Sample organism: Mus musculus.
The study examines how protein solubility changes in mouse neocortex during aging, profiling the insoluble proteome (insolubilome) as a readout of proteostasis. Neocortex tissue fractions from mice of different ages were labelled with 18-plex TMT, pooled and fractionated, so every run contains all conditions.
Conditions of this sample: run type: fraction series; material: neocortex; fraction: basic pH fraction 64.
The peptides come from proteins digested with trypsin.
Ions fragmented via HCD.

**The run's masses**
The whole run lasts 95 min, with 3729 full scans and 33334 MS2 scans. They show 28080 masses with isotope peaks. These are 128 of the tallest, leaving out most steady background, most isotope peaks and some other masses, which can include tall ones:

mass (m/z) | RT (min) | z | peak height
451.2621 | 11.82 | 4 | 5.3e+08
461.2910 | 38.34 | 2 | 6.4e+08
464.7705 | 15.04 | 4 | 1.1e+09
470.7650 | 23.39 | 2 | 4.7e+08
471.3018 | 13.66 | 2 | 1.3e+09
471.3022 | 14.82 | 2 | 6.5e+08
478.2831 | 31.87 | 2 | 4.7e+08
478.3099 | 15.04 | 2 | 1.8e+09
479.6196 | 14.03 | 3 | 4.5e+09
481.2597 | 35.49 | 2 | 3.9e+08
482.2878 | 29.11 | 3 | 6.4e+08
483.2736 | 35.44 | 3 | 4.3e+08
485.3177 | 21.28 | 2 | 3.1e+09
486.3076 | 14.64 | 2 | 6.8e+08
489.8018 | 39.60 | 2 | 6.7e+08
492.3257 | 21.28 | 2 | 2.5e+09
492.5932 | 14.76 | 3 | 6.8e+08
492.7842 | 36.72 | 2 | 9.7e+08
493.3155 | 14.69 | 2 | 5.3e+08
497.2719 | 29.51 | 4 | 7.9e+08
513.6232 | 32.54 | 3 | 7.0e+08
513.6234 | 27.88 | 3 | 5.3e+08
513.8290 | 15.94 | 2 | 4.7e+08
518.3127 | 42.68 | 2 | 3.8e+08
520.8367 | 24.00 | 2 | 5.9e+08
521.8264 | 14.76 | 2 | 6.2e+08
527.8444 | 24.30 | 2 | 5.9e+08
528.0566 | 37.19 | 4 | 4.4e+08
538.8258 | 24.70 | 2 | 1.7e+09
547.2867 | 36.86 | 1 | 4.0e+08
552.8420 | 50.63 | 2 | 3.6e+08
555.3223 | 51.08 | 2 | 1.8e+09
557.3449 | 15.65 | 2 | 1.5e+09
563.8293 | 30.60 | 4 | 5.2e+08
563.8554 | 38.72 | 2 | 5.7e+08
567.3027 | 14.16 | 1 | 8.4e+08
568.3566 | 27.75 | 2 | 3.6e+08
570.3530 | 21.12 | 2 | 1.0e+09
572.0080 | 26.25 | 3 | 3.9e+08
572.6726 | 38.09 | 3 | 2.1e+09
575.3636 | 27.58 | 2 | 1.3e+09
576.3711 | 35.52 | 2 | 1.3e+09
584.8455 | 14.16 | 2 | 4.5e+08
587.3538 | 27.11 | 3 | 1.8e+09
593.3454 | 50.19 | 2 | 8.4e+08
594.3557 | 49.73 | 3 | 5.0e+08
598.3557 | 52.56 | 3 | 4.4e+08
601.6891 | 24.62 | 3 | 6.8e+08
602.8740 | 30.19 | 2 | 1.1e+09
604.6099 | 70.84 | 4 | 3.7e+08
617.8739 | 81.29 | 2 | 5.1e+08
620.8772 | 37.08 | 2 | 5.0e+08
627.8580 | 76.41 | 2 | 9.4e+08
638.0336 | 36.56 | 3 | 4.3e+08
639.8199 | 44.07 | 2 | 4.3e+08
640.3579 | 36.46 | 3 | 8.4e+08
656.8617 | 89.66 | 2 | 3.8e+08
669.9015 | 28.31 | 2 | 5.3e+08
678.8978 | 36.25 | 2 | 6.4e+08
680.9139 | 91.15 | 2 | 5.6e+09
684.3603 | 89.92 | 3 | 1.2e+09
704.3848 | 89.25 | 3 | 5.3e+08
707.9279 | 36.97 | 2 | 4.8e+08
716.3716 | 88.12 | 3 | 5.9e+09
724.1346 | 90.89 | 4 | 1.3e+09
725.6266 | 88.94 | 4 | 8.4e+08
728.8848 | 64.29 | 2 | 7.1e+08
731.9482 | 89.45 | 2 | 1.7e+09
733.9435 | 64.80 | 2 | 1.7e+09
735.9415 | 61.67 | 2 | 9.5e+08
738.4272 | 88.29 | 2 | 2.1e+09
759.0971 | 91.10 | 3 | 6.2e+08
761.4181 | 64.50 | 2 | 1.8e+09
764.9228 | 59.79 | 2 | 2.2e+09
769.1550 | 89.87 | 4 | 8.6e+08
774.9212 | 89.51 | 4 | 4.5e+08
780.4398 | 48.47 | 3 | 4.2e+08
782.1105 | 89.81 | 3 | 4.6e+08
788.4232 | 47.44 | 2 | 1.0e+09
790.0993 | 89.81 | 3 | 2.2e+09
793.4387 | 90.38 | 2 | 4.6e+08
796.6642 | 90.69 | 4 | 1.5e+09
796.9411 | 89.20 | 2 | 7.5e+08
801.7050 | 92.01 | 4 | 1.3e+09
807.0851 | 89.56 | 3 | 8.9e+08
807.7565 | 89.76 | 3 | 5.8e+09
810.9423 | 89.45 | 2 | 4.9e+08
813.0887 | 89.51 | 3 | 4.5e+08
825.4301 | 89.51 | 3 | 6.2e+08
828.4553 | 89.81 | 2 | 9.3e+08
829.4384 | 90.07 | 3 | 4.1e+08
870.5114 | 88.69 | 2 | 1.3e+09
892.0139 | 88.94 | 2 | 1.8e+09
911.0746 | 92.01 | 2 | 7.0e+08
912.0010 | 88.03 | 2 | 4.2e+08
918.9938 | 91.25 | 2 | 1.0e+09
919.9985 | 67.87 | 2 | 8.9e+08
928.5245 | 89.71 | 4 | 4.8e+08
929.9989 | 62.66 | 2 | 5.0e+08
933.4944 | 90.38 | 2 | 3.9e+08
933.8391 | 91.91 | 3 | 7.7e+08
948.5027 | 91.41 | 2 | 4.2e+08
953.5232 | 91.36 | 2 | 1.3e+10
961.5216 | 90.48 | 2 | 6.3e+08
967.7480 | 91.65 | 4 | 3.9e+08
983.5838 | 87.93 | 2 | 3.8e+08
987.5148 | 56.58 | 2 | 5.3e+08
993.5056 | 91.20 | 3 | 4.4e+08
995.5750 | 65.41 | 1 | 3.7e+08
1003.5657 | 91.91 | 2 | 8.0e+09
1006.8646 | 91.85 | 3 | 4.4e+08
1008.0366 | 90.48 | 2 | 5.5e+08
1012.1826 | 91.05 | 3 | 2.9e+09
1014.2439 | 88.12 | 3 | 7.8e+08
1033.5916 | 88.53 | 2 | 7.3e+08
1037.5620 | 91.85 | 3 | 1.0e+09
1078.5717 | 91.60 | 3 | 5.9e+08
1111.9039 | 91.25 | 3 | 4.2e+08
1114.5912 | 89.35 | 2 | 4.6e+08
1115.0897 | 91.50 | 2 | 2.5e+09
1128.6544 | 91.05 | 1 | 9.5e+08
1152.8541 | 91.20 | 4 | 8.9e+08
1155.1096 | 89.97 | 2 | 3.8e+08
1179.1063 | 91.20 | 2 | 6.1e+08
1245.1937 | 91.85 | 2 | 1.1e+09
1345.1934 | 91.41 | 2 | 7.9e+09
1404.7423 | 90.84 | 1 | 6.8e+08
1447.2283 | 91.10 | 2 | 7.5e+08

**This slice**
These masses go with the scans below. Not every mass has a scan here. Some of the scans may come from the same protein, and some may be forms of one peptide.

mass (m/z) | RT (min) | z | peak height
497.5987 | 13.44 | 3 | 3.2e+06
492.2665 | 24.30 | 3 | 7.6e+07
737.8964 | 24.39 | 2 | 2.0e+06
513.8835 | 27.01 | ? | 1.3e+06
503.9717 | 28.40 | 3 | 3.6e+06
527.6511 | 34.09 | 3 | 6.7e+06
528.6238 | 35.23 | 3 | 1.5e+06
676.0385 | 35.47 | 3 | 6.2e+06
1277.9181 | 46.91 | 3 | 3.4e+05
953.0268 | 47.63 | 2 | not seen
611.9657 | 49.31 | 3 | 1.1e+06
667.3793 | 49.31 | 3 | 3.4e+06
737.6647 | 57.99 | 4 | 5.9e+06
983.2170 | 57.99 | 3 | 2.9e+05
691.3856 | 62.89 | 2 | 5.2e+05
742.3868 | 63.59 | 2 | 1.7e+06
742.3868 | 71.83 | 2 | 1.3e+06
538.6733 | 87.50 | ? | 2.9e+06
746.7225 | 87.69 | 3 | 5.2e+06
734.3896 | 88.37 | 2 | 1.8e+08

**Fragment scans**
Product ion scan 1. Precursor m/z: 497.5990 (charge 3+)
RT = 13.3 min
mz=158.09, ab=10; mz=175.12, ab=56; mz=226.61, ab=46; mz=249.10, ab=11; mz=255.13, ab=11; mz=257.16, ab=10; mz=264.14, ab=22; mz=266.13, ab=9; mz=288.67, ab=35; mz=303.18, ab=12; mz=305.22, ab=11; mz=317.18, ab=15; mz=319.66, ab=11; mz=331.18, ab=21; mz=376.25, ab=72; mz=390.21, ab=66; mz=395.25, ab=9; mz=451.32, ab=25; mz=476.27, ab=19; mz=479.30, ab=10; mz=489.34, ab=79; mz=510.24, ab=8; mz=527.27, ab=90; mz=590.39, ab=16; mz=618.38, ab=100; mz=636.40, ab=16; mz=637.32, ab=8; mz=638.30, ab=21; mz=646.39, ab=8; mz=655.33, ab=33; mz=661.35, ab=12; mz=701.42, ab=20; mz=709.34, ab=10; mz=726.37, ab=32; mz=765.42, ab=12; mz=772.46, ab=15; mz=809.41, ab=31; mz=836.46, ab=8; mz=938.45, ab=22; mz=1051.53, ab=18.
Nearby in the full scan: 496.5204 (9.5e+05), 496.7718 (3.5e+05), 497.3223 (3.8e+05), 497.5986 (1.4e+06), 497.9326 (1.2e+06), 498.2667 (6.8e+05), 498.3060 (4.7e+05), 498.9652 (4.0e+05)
Proposed sequence: [TMTpro]-ALEM[Oxidation]AQHSQR, 99%
Protein: Serine/threonine-protein kinase BRSK1 (Brsk1, Q5RJI5)
Marked peaks:
158.09	y1-NH3
175.12	y1
255.13	y4-H2O++
264.14	y4++
266.13	internal QH
303.18	y2
305.22	intact tag
319.66	y5-NH3++
376.25	b1
390.21	y3
476.27	p-CH4SO+++
489.34	b2
510.24	y4-NH3
527.27	y4
590.39	a3
618.38	b3
637.32	y5-H2O
638.30	y5-NH3
655.33	y5
701.42	b4-CH4SO
709.34	y6-NH3
726.37	y6
765.42	b4
772.46	b5-CH4SO
809.41	y7-CH4SO
836.46	b5
938.45	y8-CH4SO
1051.53	y9-CH4SO

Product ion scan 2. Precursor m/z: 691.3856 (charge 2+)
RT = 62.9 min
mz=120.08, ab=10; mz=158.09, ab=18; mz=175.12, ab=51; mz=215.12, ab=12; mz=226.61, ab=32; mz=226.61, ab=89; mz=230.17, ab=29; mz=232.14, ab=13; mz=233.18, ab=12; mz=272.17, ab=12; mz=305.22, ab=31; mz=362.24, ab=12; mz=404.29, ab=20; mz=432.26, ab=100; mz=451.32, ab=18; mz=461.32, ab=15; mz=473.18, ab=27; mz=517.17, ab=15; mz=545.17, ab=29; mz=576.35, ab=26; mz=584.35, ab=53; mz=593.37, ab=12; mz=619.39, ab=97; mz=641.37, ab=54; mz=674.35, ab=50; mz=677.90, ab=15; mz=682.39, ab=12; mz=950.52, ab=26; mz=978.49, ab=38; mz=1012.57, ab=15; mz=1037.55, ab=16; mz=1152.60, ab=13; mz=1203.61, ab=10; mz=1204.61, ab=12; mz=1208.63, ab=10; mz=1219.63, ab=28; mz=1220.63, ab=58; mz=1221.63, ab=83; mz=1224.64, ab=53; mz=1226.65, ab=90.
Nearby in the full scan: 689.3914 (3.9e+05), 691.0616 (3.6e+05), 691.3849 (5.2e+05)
Proposed sequence: [TMTpro]-VSSSGLDSLGR, 99%
Protein: Liprin-alpha-3 (Ppfia3, P60469)
Marked peaks:
158.09	y1-NH3
175.12	y1
215.12	y2-NH3
232.14	y2
305.22	intact tag
404.29	b1
432.26	y4
682.39	p-H2O++
950.52	b7
978.49	y10
1037.55	b8

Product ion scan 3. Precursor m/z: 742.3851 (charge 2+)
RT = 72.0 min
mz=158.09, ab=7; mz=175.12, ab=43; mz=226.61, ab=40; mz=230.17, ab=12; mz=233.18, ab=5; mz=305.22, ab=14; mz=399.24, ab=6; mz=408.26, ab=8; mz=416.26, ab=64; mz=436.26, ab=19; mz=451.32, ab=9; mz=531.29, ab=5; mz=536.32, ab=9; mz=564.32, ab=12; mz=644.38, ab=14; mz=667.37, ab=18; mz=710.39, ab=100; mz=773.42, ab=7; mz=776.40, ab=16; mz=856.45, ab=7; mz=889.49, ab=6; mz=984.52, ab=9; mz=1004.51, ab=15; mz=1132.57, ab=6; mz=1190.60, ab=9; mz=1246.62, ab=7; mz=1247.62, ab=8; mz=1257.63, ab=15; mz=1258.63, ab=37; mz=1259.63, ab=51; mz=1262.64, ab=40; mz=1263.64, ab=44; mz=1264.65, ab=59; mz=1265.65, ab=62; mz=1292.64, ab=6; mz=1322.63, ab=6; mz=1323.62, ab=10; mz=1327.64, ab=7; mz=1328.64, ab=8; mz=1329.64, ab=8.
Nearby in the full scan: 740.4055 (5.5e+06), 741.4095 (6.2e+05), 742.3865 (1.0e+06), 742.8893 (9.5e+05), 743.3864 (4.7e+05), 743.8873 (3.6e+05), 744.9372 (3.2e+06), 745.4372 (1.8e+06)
Proposed sequence: [TMTpro]-MQM[Oxidation]EIDQLR, 99%
Protein: Liprin-alpha-3 (Ppfia3, P60469)
Marked peaks:
158.09	y1-NH3
175.12	y1
305.22	intact tag
399.24	y3-NH3
408.26	a1
416.26	y3
436.26	b1
531.29	y4
536.32	a2
564.32	b2
644.38	y5
710.39	p-CH4SO++
773.42	y6
776.40	b4-CH4SO
856.45	y7-CH4SO
889.49	b5-CH4SO
984.52	y8-CH4SO
1004.51	b6-CH4SO
1132.57	b7-CH4SO

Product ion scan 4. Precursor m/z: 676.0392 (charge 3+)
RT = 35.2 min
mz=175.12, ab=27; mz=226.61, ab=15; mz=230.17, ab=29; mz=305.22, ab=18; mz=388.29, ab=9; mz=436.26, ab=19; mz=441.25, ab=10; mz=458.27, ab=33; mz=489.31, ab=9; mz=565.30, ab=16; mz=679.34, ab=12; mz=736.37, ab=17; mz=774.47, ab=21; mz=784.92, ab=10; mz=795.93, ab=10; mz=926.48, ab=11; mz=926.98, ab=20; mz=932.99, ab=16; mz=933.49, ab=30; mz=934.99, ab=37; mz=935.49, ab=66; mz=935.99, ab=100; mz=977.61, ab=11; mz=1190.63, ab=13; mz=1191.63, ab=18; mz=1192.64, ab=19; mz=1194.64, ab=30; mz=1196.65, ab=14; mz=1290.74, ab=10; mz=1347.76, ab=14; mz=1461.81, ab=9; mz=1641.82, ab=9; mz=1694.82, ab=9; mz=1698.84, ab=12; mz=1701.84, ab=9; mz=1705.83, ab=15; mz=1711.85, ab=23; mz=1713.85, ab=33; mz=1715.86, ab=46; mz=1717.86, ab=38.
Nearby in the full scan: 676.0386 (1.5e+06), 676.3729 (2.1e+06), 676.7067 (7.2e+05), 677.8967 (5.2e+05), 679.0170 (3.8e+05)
Proposed sequence: [TMTpro]-MENGPSESK[TMTpro]PVSR, 99%
Protein: DmX-like protein 2 (Dmxl2, Q8BPN8)
Marked peaks:
175.12	y1
305.22	intact tag
436.26	b1
441.25	y4-NH3
458.27	y4
489.31	y6++
565.30	b2
679.34	b3
736.37	b4
784.92	b9++
795.93	y12++
977.61	y6
1290.74	y9
1347.76	y10
1461.81	y11

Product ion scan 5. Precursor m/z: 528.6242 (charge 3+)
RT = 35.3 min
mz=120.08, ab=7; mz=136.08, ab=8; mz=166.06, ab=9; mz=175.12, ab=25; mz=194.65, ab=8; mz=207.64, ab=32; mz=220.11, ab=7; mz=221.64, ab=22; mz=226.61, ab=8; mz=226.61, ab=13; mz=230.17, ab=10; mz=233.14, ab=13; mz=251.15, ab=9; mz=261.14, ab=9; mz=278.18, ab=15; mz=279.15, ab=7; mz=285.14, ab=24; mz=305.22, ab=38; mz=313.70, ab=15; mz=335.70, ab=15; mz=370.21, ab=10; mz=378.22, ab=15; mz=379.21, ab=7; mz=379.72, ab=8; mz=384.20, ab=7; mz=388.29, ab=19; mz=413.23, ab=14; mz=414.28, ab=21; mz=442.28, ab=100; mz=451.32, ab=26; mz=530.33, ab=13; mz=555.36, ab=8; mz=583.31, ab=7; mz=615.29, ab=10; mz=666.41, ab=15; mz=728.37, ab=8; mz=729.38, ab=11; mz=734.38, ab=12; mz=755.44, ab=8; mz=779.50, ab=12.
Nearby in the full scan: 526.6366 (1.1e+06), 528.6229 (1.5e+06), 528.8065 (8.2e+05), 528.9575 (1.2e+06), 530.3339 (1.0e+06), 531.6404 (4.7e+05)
Proposed sequence: [TMTpro]-HLDSVLSDHTR, 99%
Protein: WASH complex subunit 4 (Washc4, Q3UMB9)
Marked peaks:
175.12	y1
221.64	b1++
278.18	b2++
305.22	intact tag
335.70	b3++
370.21	b4-H2O++
379.21	b4++
413.23	y3
414.28	a1
442.28	b1
555.36	b2
615.29	y5
728.37	y6

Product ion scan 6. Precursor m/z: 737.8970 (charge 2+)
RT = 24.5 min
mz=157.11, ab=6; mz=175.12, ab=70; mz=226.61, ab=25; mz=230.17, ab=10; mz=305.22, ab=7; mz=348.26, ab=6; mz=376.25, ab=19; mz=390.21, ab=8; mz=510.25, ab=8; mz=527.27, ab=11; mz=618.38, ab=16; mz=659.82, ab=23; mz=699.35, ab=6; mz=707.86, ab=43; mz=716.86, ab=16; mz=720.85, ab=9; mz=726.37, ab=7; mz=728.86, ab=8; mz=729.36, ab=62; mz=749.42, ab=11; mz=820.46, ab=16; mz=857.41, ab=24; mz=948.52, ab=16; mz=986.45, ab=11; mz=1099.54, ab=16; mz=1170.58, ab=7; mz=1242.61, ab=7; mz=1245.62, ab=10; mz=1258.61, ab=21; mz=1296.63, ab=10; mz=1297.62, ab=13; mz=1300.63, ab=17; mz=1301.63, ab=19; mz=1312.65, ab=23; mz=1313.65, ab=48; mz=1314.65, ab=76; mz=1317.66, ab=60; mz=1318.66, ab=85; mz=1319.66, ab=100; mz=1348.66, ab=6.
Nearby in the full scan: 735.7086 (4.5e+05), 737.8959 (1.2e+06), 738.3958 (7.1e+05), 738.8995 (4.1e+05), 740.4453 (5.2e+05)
Against scan 1, this peptide measures about 16.00 Da lighter. Recurring here: scan 1's b1, b3, y1, y3, y4 and y6. Moved by the same mass: that scan's b4 to 749.42, b5 to 820.46.
Proposed sequence: [TMTpro]-ALEMAQHSQR, 99%
Protein: Serine/threonine-protein kinase BRSK1 (Brsk1, Q5RJI5)
Marked peaks:
157.11	y1-H2O
175.12	y1
305.22	intact tag
348.26	a1
376.25	b1
390.21	y3
510.25	y4-NH3
527.27	y4
618.38	b3
726.37	y6
749.42	b4
820.46	b5
857.41	y7
948.52	b6
986.45	y8
1099.54	y9

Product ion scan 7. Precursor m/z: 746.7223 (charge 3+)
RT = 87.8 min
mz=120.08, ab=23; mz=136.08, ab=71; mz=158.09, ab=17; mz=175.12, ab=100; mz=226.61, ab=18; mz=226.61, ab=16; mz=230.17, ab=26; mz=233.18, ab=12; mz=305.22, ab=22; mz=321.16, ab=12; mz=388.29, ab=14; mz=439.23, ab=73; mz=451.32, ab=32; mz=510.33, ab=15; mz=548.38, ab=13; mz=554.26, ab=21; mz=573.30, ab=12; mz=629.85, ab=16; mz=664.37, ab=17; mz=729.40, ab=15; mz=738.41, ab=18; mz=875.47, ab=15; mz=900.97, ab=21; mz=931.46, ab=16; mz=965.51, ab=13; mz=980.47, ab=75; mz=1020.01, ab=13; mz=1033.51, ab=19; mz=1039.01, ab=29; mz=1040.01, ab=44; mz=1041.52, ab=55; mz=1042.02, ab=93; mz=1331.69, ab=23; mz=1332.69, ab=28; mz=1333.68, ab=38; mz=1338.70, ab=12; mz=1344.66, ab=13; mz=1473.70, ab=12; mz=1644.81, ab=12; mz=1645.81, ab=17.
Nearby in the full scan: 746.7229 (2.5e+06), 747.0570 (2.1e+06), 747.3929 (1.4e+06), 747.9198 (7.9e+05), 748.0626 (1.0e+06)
Proposed sequence: [TMTpro]-GTFRESYIPTVEDTYR, 90%
Protein: GTP-binding protein Di-Ras2 (Diras2, Q5PR73)
Marked peaks:
120.08	immonium F
136.08	immonium Y
158.09	y1-NH3
175.12	y1
305.22	intact tag
321.16	y2-NH3
439.23	y3
554.26	y4
573.30	b7++
629.85	b8++
965.51	b6-NH3
980.47	y8
1338.70	b9-NH3

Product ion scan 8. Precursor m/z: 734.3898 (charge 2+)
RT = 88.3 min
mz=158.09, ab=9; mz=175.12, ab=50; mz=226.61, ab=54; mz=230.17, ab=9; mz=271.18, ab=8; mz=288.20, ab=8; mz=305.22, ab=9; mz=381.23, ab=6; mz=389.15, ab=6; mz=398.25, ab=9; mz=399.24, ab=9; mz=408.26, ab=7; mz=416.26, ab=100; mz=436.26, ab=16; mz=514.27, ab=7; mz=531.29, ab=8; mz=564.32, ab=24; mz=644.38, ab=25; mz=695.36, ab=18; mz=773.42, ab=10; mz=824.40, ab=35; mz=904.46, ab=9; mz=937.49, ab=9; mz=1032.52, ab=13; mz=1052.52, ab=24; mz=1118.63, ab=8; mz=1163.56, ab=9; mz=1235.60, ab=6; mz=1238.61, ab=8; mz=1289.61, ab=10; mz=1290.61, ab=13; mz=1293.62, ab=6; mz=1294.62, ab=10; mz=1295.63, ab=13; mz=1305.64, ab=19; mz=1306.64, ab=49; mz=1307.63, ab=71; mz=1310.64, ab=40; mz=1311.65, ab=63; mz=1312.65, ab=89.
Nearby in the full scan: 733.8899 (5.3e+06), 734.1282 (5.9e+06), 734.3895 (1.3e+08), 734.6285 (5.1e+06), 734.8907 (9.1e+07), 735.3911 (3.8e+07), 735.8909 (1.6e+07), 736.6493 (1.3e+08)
Compared with scan 3, the neutral mass is about 15.99 Da lighter. The peaks in common include that scan's b1, b2, y1, y3, y4, y5 and y6.
Proposed sequence: [TMTpro]-MQMEIDQLR, 99%
Protein: Liprin-alpha-3 (Ppfia3, P60469)
Marked peaks:
158.09	y1-NH3
175.12	y1
271.18	y2-NH3
288.20	y2
305.22	intact tag
389.15	internal QME
398.25	y3-H2O
399.24	y3-NH3
408.26	a1
416.26	y3
436.26	b1
514.27	y4-NH3
531.29	y4
564.32	b2
644.38	y5
695.36	b3
773.42	y6
824.40	b4
904.46	y7
937.49	b5
1032.52	y8
1052.52	b6

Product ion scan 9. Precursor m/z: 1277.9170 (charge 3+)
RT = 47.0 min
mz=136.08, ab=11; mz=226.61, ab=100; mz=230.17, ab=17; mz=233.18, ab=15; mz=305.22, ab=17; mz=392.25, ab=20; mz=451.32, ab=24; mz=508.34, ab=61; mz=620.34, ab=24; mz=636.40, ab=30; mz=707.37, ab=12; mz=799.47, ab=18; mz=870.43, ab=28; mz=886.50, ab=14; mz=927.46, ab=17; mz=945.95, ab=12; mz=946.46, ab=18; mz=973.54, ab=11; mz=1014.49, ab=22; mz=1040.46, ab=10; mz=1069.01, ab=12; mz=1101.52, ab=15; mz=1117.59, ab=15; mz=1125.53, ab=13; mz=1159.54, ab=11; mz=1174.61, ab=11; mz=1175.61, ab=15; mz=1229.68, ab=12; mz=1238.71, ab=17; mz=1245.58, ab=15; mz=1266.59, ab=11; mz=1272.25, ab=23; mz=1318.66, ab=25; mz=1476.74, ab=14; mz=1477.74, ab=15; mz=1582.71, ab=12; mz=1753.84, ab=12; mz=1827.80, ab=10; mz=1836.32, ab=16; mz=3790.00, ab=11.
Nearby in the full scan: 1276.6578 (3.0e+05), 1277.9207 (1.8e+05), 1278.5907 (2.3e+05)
Proposed sequence: [TMTpro]-SGGNSYGSSGSSSYNTGSHGGYGTGSGGSSSYQGK[TMTpro], 99%
Protein: Interleukin enhancer-binding factor 3 (Ilf3, Q9Z1X4)
Marked peaks:
136.08	immonium Y
305.22	intact tag
392.25	b1
451.32	y1
508.34	y2
620.34	b4
636.40	y3
707.37	b5
799.47	y4
870.43	b6
886.50	y5
927.46	b7
945.95	y17++
946.46	y17++ isotope
973.54	y6
1014.49	b8
1101.52	b9
1117.59	y8
1125.53	y21++
1174.61	y9
1175.61	y9 isotope
1245.58	b11
1272.25	p-NH3+++
1318.66	y11
1476.74	y13
1477.74	y13 isotope
1582.71	b14
1753.84	y16

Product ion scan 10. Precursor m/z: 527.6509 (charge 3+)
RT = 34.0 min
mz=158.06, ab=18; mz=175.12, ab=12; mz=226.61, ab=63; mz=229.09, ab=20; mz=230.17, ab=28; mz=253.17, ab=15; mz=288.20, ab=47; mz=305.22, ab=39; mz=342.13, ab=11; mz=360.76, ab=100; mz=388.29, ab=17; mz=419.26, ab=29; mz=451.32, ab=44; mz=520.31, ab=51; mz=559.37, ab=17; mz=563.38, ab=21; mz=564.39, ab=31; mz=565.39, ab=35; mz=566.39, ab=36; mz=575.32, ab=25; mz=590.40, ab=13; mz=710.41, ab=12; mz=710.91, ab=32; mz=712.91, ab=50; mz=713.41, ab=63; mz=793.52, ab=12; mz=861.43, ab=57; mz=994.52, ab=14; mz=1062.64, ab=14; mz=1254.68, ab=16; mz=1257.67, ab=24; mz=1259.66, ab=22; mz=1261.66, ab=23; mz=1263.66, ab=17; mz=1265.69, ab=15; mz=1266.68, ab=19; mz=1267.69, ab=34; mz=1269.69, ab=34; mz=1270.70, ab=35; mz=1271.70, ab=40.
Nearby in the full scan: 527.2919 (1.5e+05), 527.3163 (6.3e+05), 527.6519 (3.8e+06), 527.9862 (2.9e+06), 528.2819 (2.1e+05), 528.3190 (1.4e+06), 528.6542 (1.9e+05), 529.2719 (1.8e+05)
Proposed sequence: [TMTpro]-NTPEDLRK[TMTpro], 90%
Protein: Homeobox protein cut-like 1 (Cux1, P53564)
Marked peaks:
305.22	intact tag
342.13	internal PED
360.76	y3++
419.26	b1
451.32	y1
520.31	b2
590.40	y2-NH3
861.43	b5

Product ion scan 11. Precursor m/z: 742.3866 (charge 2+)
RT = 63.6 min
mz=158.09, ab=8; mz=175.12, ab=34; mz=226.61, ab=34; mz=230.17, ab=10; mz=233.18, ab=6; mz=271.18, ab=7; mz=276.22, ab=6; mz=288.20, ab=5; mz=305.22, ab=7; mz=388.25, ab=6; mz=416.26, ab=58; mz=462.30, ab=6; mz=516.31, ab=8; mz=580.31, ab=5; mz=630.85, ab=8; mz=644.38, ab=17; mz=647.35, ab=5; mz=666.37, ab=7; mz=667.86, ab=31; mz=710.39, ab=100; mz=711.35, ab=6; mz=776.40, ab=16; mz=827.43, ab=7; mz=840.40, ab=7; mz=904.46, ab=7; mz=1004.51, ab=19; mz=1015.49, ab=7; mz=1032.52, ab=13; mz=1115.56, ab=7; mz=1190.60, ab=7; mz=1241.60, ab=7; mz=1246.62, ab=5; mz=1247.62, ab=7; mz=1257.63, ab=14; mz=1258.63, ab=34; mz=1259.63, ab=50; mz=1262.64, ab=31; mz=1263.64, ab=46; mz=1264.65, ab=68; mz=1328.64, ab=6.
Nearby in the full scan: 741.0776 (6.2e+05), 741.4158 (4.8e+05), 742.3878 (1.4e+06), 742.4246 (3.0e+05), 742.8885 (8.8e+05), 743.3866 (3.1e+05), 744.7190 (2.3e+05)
The same precursor as scan 3, but 8 min earlier. A modification may sit on another residue here, which would move the fragments between the two sites. Recurring here: that scan's y1, y3 and y5.
Proposed sequence: [TMTpro]-M[Oxidation]QMEIDQLR, 99%
Protein: Liprin-alpha-3 (Ppfia3, P60469)
Marked peaks:
158.09	y1-NH3
175.12	y1
271.18	y2-NH3
288.20	y2
305.22	intact tag
416.26	y3
516.31	b2-CH4SO
580.31	b2
644.38	y5
647.35	b3-CH4SO
710.39	p-CH4SO++
711.35	b3
776.40	b4-CH4SO
840.40	b4
904.46	y7
1004.51	b6-CH4SO
1015.49	y8-NH3
1032.52	y8

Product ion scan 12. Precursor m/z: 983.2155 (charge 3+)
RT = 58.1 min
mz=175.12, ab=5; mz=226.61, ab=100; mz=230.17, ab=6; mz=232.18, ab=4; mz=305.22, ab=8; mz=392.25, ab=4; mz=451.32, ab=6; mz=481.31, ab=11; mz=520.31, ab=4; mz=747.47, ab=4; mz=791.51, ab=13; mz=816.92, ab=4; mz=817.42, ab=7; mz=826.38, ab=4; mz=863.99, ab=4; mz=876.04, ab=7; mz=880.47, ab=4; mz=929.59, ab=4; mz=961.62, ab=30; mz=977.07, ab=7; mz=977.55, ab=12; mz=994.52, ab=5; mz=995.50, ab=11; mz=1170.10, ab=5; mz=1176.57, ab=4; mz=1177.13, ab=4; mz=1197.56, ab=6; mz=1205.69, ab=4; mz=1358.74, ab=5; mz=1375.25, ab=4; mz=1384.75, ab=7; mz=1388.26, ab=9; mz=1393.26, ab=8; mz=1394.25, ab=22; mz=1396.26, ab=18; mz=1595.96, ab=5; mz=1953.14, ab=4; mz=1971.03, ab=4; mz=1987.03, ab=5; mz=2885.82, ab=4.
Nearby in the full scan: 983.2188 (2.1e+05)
Proposed sequence: [TMTpro]-SQTSTADSDLK[TMTpro]EDGIPSRK[TMTpro], 99%
Protein: MAP/microtubule affinity-regulating kinase 3 (Mark3, Q03141)
Marked peaks:
305.22	intact tag
392.25	b1
451.32	y1
481.31	y6++
520.31	b2
791.51	y4
876.04	y10++
880.47	b6
961.62	y6
977.07	y12++
977.55	p-NH3+++
995.50	b7
1197.56	b9
1205.69	y8
1953.14	y12
1987.03	b13

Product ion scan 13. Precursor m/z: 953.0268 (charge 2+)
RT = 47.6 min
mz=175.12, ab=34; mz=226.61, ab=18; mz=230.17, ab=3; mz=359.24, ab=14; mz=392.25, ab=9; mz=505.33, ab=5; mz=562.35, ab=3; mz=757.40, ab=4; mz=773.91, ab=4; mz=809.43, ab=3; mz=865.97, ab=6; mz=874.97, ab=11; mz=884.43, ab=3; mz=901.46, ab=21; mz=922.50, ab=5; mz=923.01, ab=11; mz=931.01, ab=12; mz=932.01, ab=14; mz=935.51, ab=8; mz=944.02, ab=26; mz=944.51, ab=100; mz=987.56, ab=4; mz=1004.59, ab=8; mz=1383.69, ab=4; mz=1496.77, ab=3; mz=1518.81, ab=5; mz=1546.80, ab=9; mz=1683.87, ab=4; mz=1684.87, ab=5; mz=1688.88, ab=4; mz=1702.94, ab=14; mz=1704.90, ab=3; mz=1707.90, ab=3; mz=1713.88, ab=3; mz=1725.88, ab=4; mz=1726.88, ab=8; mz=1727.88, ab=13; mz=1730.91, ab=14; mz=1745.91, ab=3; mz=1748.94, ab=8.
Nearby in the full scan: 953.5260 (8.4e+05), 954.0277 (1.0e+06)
Proposed sequence: [TMTpro]-SIGTANRPMGAGEALR, 90%
Protein: Interleukin enhancer-binding factor 3 (Ilf3, Q9Z1X4)
Marked peaks:
175.12	y1
359.24	y3
392.25	b1
505.33	b2
562.35	b3
757.40	y15++
773.91	b13++
809.43	b14++
865.97	b15++
884.43	y9-NH3
901.46	y9
944.02	p-H2O++
944.51	p-NH3++
987.56	b7-NH3
1004.59	b7
1383.69	y14-NH3
1496.77	y15-NH3
1518.81	a13
1546.80	b13

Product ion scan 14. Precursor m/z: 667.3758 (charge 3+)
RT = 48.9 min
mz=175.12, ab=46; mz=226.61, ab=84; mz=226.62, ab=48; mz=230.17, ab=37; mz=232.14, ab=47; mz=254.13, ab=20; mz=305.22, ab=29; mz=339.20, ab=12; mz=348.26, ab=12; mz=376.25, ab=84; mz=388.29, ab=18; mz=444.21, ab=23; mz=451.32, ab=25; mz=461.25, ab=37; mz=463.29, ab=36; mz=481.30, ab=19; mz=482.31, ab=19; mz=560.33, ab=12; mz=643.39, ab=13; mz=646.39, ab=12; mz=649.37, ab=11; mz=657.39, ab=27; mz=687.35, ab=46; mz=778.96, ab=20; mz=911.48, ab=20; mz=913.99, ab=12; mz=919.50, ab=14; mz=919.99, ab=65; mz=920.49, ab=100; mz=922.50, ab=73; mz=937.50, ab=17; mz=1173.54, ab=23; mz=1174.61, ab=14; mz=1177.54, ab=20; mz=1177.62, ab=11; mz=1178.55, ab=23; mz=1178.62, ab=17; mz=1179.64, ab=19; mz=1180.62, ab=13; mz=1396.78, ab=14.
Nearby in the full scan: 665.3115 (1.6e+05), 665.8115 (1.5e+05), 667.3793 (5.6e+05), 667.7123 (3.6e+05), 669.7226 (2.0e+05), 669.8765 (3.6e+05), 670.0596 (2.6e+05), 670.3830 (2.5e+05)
Proposed sequence: [Acetyl]-MNRPIQVK[TMTpro]PAASEGR, 90%
Protein: CUGBP Elav-like family member 6 (Celf6, Q7TN33)
Marked peaks:
175.12	y1
232.14	y2
305.22	intact tag
444.21	b3
560.33	y8++
657.39	b8++
687.35	y7
778.96	y12++

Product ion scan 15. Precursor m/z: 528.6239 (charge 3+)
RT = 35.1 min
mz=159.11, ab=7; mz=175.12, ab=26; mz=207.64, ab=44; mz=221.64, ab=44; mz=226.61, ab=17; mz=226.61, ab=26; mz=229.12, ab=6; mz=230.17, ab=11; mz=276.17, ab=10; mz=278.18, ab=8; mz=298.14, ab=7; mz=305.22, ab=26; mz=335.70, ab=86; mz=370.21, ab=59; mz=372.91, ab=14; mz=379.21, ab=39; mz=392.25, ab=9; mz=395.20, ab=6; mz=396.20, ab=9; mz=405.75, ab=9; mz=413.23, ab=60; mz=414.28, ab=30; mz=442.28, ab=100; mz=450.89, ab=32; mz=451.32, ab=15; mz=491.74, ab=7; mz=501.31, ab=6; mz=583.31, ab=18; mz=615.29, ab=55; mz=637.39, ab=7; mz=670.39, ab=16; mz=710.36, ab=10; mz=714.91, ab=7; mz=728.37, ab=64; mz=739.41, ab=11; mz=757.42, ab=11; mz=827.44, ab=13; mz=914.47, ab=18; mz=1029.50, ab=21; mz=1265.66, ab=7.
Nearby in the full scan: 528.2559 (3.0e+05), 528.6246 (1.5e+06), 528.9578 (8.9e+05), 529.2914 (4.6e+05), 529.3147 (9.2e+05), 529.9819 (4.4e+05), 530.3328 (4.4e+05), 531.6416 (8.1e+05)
Same precursor as scan 5 and at about the same time. Recurring here: scan 5's b1++, b2++, b3++, b4++, y1, y3, y5 and y6.
Proposed sequence: [TMTpro]-HLDSVLSDHTR, 99%
Protein: WASH complex subunit 4 (Washc4, Q3UMB9)
Marked peaks:
175.12	y1
221.64	b1++
229.12	internal LD
276.17	y2
278.18	b2++
305.22	intact tag
335.70	b3++
370.21	b4-H2O++
379.21	b4++
396.20	y3-NH3
413.23	y3
414.28	a1
442.28	b1
615.29	y5
670.39	b3
710.36	y6-H2O
728.37	y6
739.41	b4-H2O
757.42	b4
827.44	y7
914.47	y8
1029.50	y9

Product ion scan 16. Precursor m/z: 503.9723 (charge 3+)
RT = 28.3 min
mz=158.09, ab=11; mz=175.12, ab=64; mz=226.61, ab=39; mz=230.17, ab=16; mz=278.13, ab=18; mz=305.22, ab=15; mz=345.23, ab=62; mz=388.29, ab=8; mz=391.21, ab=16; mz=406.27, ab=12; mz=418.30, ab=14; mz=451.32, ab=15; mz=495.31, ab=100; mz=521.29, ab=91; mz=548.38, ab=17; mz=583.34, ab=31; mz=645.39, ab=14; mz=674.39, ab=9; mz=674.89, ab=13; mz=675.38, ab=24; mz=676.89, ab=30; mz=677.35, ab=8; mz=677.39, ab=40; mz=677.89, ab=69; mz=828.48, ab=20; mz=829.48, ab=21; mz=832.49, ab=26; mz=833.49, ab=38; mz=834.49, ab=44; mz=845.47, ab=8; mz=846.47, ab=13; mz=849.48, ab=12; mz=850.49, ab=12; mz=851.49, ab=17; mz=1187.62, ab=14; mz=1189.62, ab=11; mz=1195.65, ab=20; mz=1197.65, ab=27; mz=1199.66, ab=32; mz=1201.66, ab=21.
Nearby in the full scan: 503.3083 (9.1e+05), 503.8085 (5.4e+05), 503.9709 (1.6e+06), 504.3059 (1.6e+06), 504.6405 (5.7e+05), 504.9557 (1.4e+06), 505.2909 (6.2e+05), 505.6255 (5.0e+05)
Proposed sequence: [TMTpro]-TDPK[TMTpro]DVAR, 95%
Protein: Phosphoenolpyruvate carboxykinase [GTP], mitochondrial (Pck2, Q8BH04)
Marked peaks:
158.09	y1-NH3
175.12	y1
305.22	intact tag
345.23	y3
406.27	b1
495.31	y6++
521.29	b2
583.34	b5++
645.39	internal DPK[TMTpro]

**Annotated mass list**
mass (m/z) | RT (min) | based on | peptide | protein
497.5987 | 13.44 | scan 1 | [TMTpro]-ALEM[Oxidation]AQHSQR | Brsk1
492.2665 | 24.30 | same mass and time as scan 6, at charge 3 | [TMTpro]-ALEMAQHSQR | Brsk1
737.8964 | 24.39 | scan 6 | [TMTpro]-ALEMAQHSQR | Brsk1
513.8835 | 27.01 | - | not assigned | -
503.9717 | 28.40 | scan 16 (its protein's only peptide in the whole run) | [TMTpro]-TDPK[TMTpro]DVAR | Pck2 (rests on one peptide)
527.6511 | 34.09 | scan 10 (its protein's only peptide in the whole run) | [TMTpro]-NTPEDLRK[TMTpro] | Cux1 (rests on one peptide)
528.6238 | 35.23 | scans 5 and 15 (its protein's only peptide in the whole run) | [TMTpro]-HLDSVLSDHTR | Washc4 (rests on one peptide)
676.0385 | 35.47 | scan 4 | [TMTpro]-MENGPSESK[TMTpro]PVSR | Dmxl2
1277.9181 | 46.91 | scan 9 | [TMTpro]-SGGNSYGSSGSSSYNTGSHGGYGTGSGGSSSYQGK[TMTpro] | Ilf3
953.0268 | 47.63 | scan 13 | [TMTpro]-SIGTANRPMGAGEALR | Ilf3
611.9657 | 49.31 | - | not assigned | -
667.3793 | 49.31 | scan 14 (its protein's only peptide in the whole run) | [Acetyl]-MNRPIQVK[TMTpro]PAASEGR | Celf6 (rests on one peptide)
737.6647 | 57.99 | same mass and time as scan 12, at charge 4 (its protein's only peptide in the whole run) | [TMTpro]-SQTSTADSDLK[TMTpro]EDGIPSRK[TMTpro] | Mark3 (rests on one peptide)
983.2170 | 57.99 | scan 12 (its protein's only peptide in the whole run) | [TMTpro]-SQTSTADSDLK[TMTpro]EDGIPSRK[TMTpro] | Mark3 (rests on one peptide)
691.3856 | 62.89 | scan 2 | [TMTpro]-VSSSGLDSLGR | Ppfia3
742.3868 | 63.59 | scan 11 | [TMTpro]-M[Oxidation]QMEIDQLR | Ppfia3
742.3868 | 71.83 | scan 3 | [TMTpro]-MQM[Oxidation]EIDQLR | Ppfia3
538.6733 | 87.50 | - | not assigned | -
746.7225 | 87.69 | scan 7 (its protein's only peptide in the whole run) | [TMTpro]-GTFRESYIPTVEDTYR | Diras2 (rests on one peptide)
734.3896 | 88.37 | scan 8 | [TMTpro]-MQMEIDQLR | Ppfia3

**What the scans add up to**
- Scans 2, 3, 8 and 11: 2 peptides of Liprin-alpha-3 (Ppfia3, P60469). These scans cover residues 490-498 and 638-648 of its 1194 residues.
- Scans 9 and 13: 2 peptides of Interleukin enhancer-binding factor 3 (Ilf3, Q9Z1X4). These scans cover residues 258-273 and 818-852 of its 898 residues.